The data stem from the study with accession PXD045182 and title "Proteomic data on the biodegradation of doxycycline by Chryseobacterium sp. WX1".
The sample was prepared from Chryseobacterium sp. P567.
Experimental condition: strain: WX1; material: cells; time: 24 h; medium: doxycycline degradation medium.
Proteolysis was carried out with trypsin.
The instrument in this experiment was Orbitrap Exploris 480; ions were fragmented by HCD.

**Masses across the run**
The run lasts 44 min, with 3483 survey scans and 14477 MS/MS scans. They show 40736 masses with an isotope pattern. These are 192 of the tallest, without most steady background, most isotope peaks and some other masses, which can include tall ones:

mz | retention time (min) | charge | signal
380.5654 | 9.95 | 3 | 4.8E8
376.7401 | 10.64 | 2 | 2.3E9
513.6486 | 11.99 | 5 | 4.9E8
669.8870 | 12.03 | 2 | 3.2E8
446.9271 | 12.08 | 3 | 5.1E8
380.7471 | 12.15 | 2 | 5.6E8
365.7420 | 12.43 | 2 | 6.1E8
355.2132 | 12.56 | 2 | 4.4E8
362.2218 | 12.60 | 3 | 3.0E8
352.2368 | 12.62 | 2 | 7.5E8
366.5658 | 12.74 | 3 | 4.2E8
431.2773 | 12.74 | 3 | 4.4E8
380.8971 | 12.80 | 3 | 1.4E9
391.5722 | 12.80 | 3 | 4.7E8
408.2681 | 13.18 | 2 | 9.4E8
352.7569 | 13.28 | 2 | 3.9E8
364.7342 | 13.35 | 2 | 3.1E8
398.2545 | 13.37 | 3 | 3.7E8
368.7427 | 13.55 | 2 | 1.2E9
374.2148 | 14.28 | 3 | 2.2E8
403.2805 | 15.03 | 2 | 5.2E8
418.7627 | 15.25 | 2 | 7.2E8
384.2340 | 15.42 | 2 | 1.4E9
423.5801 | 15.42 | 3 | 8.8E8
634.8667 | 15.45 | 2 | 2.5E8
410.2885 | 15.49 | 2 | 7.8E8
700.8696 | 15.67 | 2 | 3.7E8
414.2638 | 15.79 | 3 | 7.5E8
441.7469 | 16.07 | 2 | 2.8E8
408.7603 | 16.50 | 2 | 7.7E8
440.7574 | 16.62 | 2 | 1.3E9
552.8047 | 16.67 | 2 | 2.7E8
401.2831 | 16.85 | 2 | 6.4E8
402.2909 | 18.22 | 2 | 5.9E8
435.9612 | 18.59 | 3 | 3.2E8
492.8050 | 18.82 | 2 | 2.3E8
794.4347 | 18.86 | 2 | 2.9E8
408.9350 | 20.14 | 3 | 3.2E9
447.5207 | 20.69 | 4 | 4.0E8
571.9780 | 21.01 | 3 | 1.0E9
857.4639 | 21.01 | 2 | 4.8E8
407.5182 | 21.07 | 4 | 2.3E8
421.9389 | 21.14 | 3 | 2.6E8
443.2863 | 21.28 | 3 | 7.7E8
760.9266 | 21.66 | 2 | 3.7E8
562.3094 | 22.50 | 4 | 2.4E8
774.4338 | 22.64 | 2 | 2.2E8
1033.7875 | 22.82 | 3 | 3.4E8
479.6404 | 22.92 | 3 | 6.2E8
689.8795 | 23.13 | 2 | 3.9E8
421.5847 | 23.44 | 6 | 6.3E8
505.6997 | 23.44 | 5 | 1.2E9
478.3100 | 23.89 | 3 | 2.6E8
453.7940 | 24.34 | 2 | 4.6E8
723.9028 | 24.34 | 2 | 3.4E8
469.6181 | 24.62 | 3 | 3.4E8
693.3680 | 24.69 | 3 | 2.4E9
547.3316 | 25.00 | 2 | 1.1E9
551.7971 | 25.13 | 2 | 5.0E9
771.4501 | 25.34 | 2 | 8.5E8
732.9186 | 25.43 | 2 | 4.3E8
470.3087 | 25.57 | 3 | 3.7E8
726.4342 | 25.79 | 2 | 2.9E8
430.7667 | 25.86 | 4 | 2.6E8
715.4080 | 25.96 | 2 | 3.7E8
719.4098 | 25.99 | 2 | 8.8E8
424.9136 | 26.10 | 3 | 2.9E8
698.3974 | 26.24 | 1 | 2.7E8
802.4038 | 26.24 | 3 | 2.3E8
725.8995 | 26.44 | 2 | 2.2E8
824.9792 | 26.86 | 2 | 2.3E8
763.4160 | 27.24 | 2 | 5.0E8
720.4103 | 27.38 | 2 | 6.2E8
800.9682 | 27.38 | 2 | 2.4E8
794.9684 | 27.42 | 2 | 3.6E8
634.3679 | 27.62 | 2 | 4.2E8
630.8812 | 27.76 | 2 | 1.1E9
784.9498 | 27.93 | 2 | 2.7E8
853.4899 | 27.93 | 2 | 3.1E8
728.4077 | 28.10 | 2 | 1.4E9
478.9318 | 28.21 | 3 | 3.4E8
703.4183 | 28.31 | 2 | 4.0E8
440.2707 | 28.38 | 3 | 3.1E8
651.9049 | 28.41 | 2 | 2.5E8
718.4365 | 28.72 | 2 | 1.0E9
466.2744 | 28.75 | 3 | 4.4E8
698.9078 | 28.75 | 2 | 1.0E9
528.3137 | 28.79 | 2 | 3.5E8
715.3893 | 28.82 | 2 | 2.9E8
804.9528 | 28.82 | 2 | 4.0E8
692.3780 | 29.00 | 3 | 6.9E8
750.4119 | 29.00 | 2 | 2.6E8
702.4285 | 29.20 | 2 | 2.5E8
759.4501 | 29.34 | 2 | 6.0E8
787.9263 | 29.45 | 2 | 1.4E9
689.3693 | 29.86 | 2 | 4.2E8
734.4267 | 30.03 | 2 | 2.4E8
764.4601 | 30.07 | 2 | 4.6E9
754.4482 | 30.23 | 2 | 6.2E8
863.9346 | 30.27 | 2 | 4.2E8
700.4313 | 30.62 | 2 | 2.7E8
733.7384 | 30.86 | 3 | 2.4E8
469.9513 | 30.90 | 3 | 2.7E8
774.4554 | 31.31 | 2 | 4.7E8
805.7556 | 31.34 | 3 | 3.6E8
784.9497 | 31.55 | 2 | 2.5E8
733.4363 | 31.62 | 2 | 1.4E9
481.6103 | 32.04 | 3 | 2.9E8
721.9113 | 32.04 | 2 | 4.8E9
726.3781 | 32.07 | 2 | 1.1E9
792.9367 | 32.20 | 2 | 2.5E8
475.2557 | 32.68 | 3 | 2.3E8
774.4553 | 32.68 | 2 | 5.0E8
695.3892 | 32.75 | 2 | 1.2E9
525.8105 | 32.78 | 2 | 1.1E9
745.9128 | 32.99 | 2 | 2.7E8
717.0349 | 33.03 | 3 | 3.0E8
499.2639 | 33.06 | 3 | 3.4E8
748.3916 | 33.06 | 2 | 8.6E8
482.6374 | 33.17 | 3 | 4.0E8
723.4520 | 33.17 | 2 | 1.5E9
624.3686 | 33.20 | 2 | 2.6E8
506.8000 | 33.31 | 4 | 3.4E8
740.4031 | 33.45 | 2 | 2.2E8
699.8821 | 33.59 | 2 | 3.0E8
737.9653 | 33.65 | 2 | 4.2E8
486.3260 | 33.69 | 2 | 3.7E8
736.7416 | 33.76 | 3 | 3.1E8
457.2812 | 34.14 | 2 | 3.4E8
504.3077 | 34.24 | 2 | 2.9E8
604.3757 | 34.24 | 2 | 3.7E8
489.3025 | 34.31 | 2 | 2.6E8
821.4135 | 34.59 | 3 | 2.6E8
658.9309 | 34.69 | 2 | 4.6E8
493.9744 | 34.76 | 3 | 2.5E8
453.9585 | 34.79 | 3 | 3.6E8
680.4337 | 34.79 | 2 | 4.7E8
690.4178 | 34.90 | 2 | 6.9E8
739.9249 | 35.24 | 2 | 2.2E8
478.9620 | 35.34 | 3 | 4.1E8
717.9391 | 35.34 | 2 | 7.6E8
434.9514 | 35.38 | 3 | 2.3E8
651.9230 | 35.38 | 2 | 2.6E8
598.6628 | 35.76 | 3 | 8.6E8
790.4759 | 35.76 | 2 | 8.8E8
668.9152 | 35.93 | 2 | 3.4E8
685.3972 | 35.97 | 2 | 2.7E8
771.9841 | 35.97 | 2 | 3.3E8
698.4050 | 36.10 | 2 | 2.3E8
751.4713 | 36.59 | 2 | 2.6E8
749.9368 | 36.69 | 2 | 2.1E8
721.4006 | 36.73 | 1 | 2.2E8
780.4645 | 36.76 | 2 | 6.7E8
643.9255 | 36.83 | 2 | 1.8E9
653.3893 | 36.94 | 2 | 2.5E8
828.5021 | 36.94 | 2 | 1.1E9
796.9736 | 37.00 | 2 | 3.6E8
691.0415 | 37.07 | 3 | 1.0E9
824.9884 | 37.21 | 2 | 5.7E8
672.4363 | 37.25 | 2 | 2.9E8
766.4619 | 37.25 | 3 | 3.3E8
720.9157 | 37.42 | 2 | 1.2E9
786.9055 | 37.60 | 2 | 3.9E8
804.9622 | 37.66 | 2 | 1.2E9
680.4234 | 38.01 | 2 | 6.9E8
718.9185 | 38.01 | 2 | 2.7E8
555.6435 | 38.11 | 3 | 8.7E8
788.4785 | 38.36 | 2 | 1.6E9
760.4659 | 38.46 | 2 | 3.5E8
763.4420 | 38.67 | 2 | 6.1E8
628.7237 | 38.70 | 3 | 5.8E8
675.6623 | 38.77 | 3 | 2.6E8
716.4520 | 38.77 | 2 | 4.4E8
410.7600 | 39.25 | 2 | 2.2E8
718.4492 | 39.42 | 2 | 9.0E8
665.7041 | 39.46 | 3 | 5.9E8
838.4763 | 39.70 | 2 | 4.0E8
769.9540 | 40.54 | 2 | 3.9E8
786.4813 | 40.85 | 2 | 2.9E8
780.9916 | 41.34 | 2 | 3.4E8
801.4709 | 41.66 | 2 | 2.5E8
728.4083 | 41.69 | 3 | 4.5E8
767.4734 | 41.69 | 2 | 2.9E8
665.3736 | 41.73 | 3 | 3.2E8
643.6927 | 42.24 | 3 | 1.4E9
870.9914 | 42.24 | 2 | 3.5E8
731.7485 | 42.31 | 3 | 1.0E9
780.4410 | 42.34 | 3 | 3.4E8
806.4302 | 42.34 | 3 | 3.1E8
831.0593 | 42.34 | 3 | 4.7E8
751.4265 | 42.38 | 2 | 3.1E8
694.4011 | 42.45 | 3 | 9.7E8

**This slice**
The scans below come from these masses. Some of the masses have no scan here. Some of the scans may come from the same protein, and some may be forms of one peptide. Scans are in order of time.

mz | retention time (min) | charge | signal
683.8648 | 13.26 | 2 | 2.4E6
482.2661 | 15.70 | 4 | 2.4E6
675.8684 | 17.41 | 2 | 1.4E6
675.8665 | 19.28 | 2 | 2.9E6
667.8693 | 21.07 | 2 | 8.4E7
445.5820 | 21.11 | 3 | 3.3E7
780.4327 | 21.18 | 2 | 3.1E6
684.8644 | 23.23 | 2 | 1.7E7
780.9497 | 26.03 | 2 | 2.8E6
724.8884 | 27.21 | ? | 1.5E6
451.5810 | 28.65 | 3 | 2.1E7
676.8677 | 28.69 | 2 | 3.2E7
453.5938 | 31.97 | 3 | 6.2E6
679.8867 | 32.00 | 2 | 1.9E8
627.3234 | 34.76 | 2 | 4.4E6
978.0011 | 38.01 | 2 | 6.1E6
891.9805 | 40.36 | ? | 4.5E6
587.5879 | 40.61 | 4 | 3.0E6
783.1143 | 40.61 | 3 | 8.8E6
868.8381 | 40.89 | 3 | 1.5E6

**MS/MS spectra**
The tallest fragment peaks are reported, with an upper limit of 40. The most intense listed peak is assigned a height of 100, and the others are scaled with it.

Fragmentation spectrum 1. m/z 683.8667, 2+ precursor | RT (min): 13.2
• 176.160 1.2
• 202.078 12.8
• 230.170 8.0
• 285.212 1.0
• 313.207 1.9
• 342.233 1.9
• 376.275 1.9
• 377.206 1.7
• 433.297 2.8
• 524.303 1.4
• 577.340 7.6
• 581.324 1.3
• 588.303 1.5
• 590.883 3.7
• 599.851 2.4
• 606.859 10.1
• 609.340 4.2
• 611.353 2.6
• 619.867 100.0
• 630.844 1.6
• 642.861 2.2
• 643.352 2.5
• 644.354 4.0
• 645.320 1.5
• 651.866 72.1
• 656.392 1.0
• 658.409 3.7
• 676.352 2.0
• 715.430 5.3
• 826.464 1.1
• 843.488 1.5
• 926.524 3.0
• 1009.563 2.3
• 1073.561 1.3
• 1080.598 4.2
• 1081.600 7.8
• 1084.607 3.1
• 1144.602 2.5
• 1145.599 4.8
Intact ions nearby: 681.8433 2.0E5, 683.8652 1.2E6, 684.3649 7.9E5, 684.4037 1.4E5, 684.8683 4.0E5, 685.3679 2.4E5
Top hit: [+229.1629]-M[+15.9949]M[+15.9949]QGPQGK[+229.1629] [90%]
Identified fragments: 230.170 cleaved tag | 376.275 y1 | 377.206 b1 | 433.297 y2 | 588.303 b3-CH4SO | 645.320 b4-CH4SO | 651.866 precursor-CH4SO++ | 658.409 y4 | 715.430 y5 | 826.464 y6-NH3 | 843.488 y6 | 926.524 y7-CH4SO

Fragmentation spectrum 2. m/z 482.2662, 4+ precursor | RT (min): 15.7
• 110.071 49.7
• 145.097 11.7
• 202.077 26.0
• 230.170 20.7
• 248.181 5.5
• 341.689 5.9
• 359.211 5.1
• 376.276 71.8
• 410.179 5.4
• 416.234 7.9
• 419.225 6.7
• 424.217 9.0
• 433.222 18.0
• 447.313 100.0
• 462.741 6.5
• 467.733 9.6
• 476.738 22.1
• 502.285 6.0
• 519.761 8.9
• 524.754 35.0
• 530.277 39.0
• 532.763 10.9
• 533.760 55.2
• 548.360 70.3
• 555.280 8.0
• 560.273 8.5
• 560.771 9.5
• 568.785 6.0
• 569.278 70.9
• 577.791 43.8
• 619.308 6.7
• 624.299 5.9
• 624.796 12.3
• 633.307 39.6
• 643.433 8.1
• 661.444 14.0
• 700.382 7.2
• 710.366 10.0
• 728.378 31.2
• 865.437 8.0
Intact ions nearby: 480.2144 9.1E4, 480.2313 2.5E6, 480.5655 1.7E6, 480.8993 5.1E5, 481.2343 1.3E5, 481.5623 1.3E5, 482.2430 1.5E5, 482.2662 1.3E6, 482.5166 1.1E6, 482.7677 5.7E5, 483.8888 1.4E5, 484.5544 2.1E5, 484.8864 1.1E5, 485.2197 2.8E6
Top hit: [+229.1629]-EGNPTHSNAQLTAK[+229.1629] [99%]
Identified fragments: 110.071 imm(H) | 230.170 cleaved tag | 359.211 b1 | 376.276 y1 | 410.179 internal-HSNA | 416.234 b2 | 424.217 b6-H2O++ | 433.222 b6++ | 447.313 y2 | 467.733 b7-H2O++ | 476.738 b7++ | 502.285 a3 | 524.754 b8-H2O++ | 530.277 b3 | 533.760 b8++ | 548.360 y3 | 560.273 b9-H2O++ | 560.771 b9-H2O++ 13C | 569.278 b9++ | 624.299 b10-H2O++ | 624.796 b10-NH3++ | 633.307 b10++ | 643.433 y4-H2O | 661.444 y4 | 700.382 a5 | 710.366 b5-H2O | 728.378 b5 | 865.437 b6

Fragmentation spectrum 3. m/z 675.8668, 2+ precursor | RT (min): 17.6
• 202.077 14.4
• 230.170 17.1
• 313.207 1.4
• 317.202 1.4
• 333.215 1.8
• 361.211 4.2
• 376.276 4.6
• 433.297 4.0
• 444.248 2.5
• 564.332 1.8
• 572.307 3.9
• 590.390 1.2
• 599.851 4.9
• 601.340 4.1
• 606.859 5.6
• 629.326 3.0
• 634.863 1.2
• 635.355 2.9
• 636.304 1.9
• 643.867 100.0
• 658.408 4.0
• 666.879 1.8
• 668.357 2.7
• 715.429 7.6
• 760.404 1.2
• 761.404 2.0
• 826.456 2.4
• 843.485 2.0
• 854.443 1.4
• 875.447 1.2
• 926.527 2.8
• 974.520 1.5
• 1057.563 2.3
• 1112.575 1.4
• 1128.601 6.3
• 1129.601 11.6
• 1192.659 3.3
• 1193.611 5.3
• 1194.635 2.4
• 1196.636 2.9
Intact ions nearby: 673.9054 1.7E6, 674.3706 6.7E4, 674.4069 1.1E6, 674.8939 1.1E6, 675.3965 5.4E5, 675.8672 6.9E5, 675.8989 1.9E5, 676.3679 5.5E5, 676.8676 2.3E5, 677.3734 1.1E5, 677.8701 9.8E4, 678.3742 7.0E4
Compared with scan 1, the neutral mass is about 16.00 Da lighter. The peaks in common include scan 1's y1, y2, y4, y5 and y6. Moved by the same mass: that scan's b1 to 361.211.
Top hit: [+229.1629]-MM[+15.9949]QGPQGK[+229.1629] [60%] / [+229.1629]-M[+15.9949]MQGPQGK[+229.1629] [30%]
Identified fragments (top candidate): 230.170 cleaved tag | 333.215 a1 | 361.211 b1 | 376.276 y1 | 433.297 y2 | 444.248 b2-CH4SO | 572.307 b3-CH4SO | 629.326 b4-CH4SO | 636.304 b3 | 643.867 precursor-CH4SO++ | 658.408 y4 | 715.429 y5 | 826.456 y6-NH3 | 843.485 y6 | 854.443 b6-CH4SO | 926.527 y7-CH4SO

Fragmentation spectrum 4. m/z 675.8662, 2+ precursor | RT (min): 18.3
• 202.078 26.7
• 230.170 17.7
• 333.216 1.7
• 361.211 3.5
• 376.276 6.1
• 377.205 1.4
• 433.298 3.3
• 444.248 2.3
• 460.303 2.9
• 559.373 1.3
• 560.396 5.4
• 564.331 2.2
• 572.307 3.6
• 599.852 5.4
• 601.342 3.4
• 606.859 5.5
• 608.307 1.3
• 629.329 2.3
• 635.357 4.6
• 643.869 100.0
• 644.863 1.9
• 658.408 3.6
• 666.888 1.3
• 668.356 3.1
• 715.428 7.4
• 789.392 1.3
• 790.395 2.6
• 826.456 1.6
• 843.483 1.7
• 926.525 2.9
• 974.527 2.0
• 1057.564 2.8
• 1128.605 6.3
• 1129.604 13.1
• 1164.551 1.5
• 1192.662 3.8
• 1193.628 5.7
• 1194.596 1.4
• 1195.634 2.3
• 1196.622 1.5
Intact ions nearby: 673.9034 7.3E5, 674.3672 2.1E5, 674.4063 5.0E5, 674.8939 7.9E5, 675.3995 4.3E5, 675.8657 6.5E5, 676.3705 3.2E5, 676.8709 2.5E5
Relative to scan 1, this peptide measures about 16.00 Da lighter. Recurring here: scan 1's b1, y1, y2, y4, y5 and y6.
Top hit: [+229.1629]-M[+15.9949]MQGPQGK[+229.1629] [90%]
Identified fragments: 230.170 cleaved tag | 376.276 y1 | 377.205 b1 | 433.298 y2 | 444.248 b2-CH4SO | 572.307 b3-CH4SO | 608.307 a3 | 629.329 b4-CH4SO | 643.869 precursor-CH4SO++ | 658.408 y4 | 715.428 y5 | 826.456 y6-NH3 | 843.483 y6 | 974.527 y7

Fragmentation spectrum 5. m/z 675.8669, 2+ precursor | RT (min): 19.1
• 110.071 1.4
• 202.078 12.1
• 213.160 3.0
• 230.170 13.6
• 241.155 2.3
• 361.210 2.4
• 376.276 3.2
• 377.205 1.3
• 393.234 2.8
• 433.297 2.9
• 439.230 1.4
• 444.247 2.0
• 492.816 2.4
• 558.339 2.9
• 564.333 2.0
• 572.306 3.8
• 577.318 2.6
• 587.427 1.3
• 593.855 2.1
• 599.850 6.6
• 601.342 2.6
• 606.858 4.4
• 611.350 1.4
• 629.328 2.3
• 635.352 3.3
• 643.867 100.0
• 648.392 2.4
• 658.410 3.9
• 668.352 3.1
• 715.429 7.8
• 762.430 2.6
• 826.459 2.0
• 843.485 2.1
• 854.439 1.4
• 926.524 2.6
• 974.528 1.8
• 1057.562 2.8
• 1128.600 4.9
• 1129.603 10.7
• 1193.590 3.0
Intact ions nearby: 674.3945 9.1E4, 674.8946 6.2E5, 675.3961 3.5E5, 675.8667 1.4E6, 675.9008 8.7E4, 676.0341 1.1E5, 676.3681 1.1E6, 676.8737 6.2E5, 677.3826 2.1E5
The same precursor as scan 4. Shared peaks include scan 4's b1, y1, y2, y4, y5, y6 and y7.
Top hit: [+229.1629]-M[+15.9949]MQGPQGK[+229.1629] [85%] / none of these [15%]
Identified fragments: 230.170 cleaved tag | 376.276 y1 | 377.205 b1 | 433.297 y2 | 444.247 b2-CH4SO | 572.306 b3-CH4SO | 629.328 b4-CH4SO | 643.867 precursor-CH4SO++ | 658.410 y4 | 715.429 y5 | 826.459 y6-NH3 | 843.485 y6 | 854.439 b6-CH4SO | 974.528 y7

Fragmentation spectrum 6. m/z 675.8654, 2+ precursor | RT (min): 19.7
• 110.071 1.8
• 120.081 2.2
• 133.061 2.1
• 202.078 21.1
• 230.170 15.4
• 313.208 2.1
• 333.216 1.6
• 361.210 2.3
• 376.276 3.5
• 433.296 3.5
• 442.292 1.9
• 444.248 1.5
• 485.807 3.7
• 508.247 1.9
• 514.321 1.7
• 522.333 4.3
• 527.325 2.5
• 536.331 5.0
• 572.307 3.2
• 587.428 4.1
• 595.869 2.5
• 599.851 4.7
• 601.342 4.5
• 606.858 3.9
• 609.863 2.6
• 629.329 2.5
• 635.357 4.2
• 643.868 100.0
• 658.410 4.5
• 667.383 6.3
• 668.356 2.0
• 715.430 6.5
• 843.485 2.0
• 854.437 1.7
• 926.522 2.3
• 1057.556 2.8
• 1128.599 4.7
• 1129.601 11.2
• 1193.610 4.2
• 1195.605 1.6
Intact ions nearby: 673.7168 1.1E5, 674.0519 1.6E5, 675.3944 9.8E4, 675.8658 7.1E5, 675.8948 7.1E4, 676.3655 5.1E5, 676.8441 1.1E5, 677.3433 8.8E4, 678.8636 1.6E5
The same precursor as scan 4. A modification may sit on another residue here, which would move the fragments between the two sites. The peaks in common include scan 4's y1, y2, y4, y5 and y6.
Top hit: [+229.1629]-MM[+15.9949]QGPQGK[+229.1629] [85%] / [+229.1629]-M[+15.9949]MQGPQGK[+229.1629] [5%]
Identified fragments (top candidate): 230.170 cleaved tag | 333.216 a1 | 361.210 b1 | 376.276 y1 | 433.296 y2 | 444.248 b2-CH4SO | 508.247 b2 | 572.307 b3-CH4SO | 629.329 b4-CH4SO | 643.868 precursor-CH4SO++ | 658.410 y4 | 715.430 y5 | 843.485 y6 | 854.437 b6-CH4SO | 926.522 y7-CH4SO

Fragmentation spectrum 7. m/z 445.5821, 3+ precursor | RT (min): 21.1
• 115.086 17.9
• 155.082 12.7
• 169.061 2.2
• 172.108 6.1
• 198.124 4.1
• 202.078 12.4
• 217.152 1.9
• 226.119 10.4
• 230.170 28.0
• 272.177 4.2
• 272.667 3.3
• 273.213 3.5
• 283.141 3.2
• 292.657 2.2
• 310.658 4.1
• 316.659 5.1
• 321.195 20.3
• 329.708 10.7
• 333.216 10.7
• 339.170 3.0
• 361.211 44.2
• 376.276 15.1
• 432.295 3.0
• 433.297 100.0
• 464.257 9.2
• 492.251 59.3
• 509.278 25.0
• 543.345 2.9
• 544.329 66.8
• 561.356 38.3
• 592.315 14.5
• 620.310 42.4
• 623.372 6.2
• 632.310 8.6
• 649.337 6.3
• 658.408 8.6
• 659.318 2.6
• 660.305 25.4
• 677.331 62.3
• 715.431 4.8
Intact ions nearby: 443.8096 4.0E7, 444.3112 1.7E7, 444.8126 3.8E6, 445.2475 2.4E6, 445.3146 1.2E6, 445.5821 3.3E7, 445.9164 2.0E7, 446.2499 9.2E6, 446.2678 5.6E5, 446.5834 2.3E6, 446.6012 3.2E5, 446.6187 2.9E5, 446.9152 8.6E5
Relative to scan 6, this peptide measures about 15.99 Da lighter. The peaks in common include scan 6's b1, y1, y2, y4 and y5. Moved by the same mass: scan 6's b2 to 492.251.
Top hit: [+229.1629]-MMQGPQGK[+229.1629] [99%]
Identified fragments: 155.082 internal-GP | 198.124 internal-PQ-CO | 217.152 y2++ | 226.119 internal-PQ | 230.170 cleaved tag | 272.667 y3-NH3++ | 283.141 internal-QGP | 321.195 y4-NH3++ | 329.708 y4++ | 333.216 a1 | 361.211 b1 | 376.276 y1 | 433.297 y2 | 464.257 a2 | 492.251 b2 | 543.345 y3-H2O | 544.329 y3-NH3 | 561.356 y3 | 592.315 a3 | 620.310 b3 | 649.337 a4 | 658.408 y4 | 659.318 b4-H2O | 660.305 b4-NH3 | 677.331 b4 | 715.431 y5

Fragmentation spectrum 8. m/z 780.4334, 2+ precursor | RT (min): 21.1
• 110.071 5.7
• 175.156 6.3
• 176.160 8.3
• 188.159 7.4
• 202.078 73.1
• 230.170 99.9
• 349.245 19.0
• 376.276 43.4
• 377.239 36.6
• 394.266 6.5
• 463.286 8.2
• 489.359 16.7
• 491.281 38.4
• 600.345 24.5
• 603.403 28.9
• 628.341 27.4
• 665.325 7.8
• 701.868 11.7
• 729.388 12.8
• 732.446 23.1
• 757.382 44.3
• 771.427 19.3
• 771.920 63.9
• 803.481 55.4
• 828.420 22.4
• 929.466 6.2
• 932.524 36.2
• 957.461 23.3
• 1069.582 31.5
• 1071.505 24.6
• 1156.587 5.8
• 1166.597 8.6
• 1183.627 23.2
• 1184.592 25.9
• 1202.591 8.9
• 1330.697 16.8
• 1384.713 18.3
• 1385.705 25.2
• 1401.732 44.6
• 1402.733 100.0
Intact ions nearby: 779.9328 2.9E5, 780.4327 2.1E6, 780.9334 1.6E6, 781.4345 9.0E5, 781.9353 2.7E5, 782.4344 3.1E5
Top hit: [+229.1629]-FNHEAENLK[+229.1629] [99%]
Identified fragments: 110.071 imm(H) | 230.170 cleaved tag | 349.245 a1 | 376.276 y1 | 377.239 b1 | 463.286 a2 | 489.359 y2 | 491.281 b2 | 600.345 a3 | 603.403 y3 | 628.341 b3 | 729.388 a4 | 732.446 y4 | 757.382 b4 | 771.427 precursor-H2O++ | 771.920 precursor-NH3++ | 803.481 y5 | 828.420 b5 | 929.466 a6 | 932.524 y6 | 957.461 b6 | 1069.582 y7 | 1071.505 b7 | 1183.627 y8 | 1184.592 b8

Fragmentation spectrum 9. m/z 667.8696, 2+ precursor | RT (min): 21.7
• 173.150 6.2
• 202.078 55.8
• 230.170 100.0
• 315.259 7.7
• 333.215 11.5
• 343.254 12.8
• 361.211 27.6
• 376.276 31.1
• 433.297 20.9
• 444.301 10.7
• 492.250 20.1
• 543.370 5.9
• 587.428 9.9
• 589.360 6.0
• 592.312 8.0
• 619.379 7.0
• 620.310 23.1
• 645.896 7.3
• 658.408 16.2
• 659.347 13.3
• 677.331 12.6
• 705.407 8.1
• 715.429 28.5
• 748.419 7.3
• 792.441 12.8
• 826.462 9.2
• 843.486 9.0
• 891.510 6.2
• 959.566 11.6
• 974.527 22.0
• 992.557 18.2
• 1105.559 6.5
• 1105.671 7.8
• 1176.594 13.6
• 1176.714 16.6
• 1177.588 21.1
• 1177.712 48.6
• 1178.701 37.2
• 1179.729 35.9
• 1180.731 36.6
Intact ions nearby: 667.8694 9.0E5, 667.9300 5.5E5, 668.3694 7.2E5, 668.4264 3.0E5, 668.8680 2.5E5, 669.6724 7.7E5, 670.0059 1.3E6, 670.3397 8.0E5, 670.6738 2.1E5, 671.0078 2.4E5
The same neutral mass as scan 7, at another charge. Recurring here: scan 7's b1, b2, b3, b4, y1, y2, y4 and y5.
Top hit: [+229.1629]-MMQGPQGK[+229.1629] [99%]
Identified fragments: 230.170 cleaved tag | 333.215 a1 | 361.211 b1 | 376.276 y1 | 433.297 y2 | 492.250 b2 | 592.312 a3 | 620.310 b3 | 658.408 y4 | 677.331 b4 | 715.429 y5 | 826.462 y6-NH3 | 843.486 y6 | 974.527 y7

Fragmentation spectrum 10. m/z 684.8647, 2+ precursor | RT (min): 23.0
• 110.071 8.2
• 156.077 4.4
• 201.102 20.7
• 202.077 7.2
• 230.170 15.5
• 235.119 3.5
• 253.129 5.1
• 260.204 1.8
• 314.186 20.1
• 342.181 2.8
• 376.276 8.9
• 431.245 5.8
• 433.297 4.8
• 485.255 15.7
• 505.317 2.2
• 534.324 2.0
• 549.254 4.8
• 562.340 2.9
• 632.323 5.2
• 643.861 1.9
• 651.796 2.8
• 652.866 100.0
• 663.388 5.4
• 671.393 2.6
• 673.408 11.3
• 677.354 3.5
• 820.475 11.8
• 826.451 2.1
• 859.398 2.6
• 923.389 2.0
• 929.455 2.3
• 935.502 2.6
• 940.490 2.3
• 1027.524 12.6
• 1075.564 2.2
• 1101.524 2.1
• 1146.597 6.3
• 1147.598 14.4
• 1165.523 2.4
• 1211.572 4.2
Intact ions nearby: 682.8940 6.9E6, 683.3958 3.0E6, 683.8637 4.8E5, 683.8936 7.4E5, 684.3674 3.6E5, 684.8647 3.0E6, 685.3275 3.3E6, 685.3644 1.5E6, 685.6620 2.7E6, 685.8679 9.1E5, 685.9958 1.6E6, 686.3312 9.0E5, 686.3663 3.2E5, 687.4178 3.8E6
Top hit: [+229.1629]-GM[+15.9949]DFPAEK[+229.1629] [90%]
Identified fragments: 230.170 cleaved tag | 376.276 y1 | 485.255 b3-CH4SO | 505.317 y2 | 549.254 b3 | 632.323 b4-CH4SO | 652.866 precursor-CH4SO++ | 673.408 y4 | 820.475 y5 | 929.455 b7-CH4SO | 935.502 y6

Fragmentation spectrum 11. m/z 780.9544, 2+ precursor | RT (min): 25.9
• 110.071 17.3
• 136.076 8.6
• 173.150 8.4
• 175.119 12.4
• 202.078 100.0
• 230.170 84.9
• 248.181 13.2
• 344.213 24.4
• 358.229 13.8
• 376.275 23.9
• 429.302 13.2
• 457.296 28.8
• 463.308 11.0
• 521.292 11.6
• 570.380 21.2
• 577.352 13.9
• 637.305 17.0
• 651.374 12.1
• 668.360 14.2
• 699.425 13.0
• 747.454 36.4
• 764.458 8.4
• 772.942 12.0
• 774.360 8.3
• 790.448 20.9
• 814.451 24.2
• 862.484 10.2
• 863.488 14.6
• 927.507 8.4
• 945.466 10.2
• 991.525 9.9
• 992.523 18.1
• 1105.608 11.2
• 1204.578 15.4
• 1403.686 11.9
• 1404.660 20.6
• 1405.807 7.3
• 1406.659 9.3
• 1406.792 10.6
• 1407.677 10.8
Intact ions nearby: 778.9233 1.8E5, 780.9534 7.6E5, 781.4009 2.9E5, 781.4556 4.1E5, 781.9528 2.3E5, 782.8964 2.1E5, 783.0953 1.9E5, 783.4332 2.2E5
Top hit: [+229.1629]-NIIEN[+0.9840]AVNSK[+229.1629] [99%]
Identified fragments: 230.170 cleaved tag | 344.213 b1 | 376.275 y1 | 429.302 a2 | 457.296 b2 | 463.308 y2 | 570.380 b3 | 577.352 y3 | 699.425 b4 | 747.454 y5 | 814.451 b5 | 862.484 y6 | 991.525 y7

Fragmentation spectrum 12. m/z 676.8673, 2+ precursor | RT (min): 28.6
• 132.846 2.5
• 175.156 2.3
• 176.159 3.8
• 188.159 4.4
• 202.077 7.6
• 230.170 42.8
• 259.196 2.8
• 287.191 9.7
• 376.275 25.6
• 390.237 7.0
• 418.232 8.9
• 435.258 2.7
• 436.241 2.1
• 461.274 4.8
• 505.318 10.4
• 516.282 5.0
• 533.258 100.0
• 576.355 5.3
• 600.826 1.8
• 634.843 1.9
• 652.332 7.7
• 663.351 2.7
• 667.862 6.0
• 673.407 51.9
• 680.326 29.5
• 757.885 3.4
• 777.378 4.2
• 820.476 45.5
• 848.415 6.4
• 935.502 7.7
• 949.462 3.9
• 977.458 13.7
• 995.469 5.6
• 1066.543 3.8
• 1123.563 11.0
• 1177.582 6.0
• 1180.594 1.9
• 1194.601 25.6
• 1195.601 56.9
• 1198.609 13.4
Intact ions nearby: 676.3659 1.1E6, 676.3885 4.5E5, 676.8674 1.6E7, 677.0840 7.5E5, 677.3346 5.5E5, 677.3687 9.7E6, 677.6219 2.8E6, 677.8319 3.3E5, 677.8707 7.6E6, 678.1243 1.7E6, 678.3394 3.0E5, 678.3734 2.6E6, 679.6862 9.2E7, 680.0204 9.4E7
Compared with scan 10, this peptide measures about 15.99 Da lighter. Recurring here: scan 10's y1, y2, y4, y5 and y6. Moved by the same mass: that scan's b3 to 533.258.
Top hit: [+229.1629]-GMDFPAEK[+229.1629] [99%]
Identified fragments: 230.170 cleaved tag | 259.196 a1 | 287.191 b1 | 376.275 y1 | 390.237 a2 | 418.232 b2 | 505.318 y2 | 533.258 b3 | 576.355 y3 | 652.332 a4 | 667.862 precursor-H2O++ | 673.407 y4 | 680.326 b4 | 777.378 b5 | 820.476 y5 | 848.415 b6 | 935.502 y6 | 949.462 a7 | 977.458 b7 | 1066.543 y7

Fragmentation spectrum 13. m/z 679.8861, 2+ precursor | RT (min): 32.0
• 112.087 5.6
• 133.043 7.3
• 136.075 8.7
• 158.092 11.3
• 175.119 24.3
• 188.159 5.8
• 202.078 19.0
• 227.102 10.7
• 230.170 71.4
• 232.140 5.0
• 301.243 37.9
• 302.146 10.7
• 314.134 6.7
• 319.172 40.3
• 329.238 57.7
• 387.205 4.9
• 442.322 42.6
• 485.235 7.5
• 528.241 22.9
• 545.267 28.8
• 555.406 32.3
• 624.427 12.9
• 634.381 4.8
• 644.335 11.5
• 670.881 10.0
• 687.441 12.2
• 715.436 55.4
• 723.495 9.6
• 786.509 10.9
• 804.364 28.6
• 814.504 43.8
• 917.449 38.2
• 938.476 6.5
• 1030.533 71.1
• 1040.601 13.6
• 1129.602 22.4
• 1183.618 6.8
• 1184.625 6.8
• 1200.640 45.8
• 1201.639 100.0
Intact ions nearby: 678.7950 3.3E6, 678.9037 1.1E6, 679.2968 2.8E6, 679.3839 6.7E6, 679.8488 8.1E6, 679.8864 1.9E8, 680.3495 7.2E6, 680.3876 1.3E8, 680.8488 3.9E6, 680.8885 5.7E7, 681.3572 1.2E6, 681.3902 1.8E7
Top hit: [+229.1629]-VLLC[+57.0215]VPESGR [99%]
Identified fragments: 112.087 imm(R-NH3) | 133.043 imm(C(cam)) | 158.092 y1-NH3 | 175.119 y1 | 227.102 internal-PE | 230.170 cleaved tag | 232.140 y2 | 301.243 a1 | 302.146 y3-NH3 | 314.134 internal-PES | 319.172 y3 | 329.238 b1 | 387.205 internal-LLC[+57.0215] | 442.322 b2 | 528.241 y5-NH3 | 545.267 y5 | 555.406 b3 | 644.335 y6 | 670.881 precursor-H2O++ | 687.441 a4 | 715.436 b4 | 786.509 a5 | 804.364 y7 | 814.504 b5 | 917.449 y8 | 1030.533 y9 | 1040.601 b7

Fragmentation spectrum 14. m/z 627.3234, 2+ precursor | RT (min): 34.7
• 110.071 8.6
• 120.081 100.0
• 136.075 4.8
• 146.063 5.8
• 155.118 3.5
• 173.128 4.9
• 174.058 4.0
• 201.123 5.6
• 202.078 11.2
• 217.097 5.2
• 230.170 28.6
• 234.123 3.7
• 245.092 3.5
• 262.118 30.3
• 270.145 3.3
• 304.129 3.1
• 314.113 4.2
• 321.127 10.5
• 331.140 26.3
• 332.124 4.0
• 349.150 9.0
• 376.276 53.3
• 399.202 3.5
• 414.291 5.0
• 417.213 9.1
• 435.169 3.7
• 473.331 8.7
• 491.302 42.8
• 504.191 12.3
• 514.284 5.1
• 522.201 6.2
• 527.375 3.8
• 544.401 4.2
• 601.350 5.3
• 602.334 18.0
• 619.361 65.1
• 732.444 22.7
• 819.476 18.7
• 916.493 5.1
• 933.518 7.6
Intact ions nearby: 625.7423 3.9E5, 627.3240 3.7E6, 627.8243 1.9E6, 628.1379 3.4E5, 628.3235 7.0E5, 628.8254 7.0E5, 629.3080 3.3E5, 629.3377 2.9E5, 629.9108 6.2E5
Top hit: [+42.0106]-MFNSLQDK[+229.1629] [99%]
Identified fragments: 120.081 imm(F) | 146.063 a1 | 173.128 internal-SL-CO | 174.058 b1 | 201.123 internal-SL | 230.170 cleaved tag | 234.123 internal-FN-CO | 262.118 internal-FN | 321.127 b2 | 331.140 internal-FNS-H2O | 349.150 internal-FNS | 376.276 y1 | 435.169 b3 | 491.302 y2 | 504.191 b4-H2O | 522.201 b4 | 601.350 y3-H2O | 602.334 y3-NH3 | 619.361 y3 | 732.444 y4 | 819.476 y5 | 916.493 y6-NH3 | 933.518 y6

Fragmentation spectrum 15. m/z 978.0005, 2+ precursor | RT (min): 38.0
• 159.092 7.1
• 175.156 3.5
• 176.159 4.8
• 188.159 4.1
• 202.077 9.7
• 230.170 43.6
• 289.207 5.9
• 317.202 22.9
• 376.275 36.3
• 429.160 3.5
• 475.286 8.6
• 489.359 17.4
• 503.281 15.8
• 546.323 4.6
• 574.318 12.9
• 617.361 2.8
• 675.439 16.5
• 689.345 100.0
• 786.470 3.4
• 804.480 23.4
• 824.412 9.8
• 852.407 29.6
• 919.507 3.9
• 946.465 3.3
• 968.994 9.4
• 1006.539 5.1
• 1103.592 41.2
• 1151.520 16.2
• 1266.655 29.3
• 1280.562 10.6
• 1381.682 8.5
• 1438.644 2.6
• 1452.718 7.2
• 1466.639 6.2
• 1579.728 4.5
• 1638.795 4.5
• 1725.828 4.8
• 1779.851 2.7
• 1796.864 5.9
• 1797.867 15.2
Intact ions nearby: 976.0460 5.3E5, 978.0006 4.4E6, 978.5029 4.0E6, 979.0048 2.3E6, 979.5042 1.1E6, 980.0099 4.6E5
Top hit: [+229.1629]-SWADYPSDEWLK[+229.1629] [99%]
Identified fragments: 159.092 imm(W) | 230.170 cleaved tag | 289.207 a1 | 317.202 b1 | 376.275 y1 | 429.160 internal-PSDE | 475.286 a2 | 489.359 y2 | 503.281 b2 | 546.323 a3 | 574.318 b3 | 675.439 y3 | 689.345 b4 | 786.470 y4-H2O | 804.480 y4 | 824.412 a5 | 852.407 b5 | 919.507 y5 | 968.994 precursor-H2O++ | 1006.539 y6 | 1103.592 y7 | 1151.520 b8 | 1266.655 y8 | 1280.562 b9 | 1381.682 y9 | 1438.644 a10 | 1452.718 y10 | 1466.639 b10 | 1579.728 b11 | 1638.795 y11

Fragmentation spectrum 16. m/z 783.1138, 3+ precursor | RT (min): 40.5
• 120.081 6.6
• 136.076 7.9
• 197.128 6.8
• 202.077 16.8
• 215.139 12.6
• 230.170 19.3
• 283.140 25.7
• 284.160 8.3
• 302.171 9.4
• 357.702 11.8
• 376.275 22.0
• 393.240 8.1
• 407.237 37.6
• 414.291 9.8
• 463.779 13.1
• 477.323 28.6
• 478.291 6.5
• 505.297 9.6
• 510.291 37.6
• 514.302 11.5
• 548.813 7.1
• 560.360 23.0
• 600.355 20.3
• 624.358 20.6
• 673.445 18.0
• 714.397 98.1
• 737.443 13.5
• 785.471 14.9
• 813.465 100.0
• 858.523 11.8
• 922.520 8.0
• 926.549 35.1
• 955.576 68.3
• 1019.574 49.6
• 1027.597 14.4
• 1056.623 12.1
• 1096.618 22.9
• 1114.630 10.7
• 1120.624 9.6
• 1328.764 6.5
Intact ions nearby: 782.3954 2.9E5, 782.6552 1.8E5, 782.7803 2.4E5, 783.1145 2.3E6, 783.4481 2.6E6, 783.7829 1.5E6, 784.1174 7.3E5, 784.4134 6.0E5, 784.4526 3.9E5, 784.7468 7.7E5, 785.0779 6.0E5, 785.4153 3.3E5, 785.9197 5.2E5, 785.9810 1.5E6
Top hit: [+229.1629]-ALGENVLTSLTPGQLM[+15.9949]TK[+229.1629] [98%]
Identified fragments: 197.128 internal-LT-H2O | 215.139 internal-LT | 230.170 cleaved tag | 283.140 internal-PGQ | 284.160 internal-LTS-H2O | 302.171 internal-LTS | 376.275 y1 | 414.291 b2 | 477.323 y2 | 478.291 y7-CH4SO++ | 510.291 y7++ | 560.360 y3-CH4SO | 600.355 b4 | 624.358 y3 | 673.445 y4-CH4SO | 714.397 b5 | 737.443 y4 | 785.471 a6 | 813.465 b6 | 858.523 y6-CH4SO | 922.520 y6 | 926.549 b7 | 955.576 y7-CH4SO | 1019.574 y7 | 1027.597 b8 | 1056.623 y8-CH4SO | 1096.618 b9-H2O | 1114.630 b9 | 1120.624 y8 | 1328.764 b11

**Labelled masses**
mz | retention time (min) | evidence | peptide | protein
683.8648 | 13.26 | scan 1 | [+229.1629]-M[+15.9949]M[+15.9949]QGPQGK[+229.1629] | ffh
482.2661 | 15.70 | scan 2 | [+229.1629]-EGNPTHSNAQLTAK[+229.1629] | StlD/DarB family beta-ketosynthase (A0A411DNR3)
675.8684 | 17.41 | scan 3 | [+229.1629]-MM[+15.9949]QGPQGK[+229.1629] (site uncertain) | ffh
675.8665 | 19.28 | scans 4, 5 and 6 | [+229.1629]-M[+15.9949]MQGPQGK[+229.1629] | ffh
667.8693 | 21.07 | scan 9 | [+229.1629]-MMQGPQGK[+229.1629] | ffh
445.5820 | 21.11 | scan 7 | [+229.1629]-MMQGPQGK[+229.1629] | ffh
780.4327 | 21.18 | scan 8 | [+229.1629]-FNHEAENLK[+229.1629] | StlD/DarB family beta-ketosynthase (A0A411DNR3)
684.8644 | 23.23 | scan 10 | [+229.1629]-GM[+15.9949]DFPAEK[+229.1629] | StlD/DarB family beta-ketosynthase (A0A411DNR3)
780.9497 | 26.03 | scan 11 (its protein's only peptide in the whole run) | [+229.1629]-NIIEN[+0.9840]AVNSK[+229.1629] | Fasciclin domain-containing protein (A0AAD0YZU8) (rests on one peptide)
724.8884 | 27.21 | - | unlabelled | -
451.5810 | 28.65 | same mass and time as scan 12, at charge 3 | [+229.1629]-GMDFPAEK[+229.1629] | StlD/DarB family beta-ketosynthase (A0A411DNR3)
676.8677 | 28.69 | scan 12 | [+229.1629]-GMDFPAEK[+229.1629] | StlD/DarB family beta-ketosynthase (A0A411DNR3)
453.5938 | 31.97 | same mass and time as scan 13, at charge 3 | [+229.1629]-VLLC[+57.0215]VPESGR | StlD/DarB family beta-ketosynthase (A0A411DNR3)
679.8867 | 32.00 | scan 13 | [+229.1629]-VLLC[+57.0215]VPESGR | StlD/DarB family beta-ketosynthase (A0A411DNR3)
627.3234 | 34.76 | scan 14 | [+42.0106]-MFNSLQDK[+229.1629] | ffh
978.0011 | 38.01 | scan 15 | [+229.1629]-SWADYPSDEWLK[+229.1629] | StlD/DarB family beta-ketosynthase (A0A411DNR3)
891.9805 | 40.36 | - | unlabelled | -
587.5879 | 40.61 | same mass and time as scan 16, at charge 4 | [+229.1629]-ALGENVLTSLTPGQLM[+15.9949]TK[+229.1629] | ffh
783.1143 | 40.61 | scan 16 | [+229.1629]-ALGENVLTSLTPGQLM[+15.9949]TK[+229.1629] | ffh
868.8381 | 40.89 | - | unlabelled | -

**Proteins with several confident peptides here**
- Scans 1, 3, 4, 5, 6, 7, 9, 14 and 16: 3 peptides of Signal recognition particle protein (ffh, A0A411DI84, Chryseobacterium indologenes). These scans cover residues 1-8, 59-76 and 425-432 of its 453 residues.
- Scans 2, 8, 10, 12, 13 and 15: 5 peptides of StlD/DarB family beta-ketosynthase (EU348_12810, A0A411DNR3, Chryseobacterium indologenes). These scans cover residues 57-70, 164-172, 243-254, 317-324 and 359-368 of its 379 residues.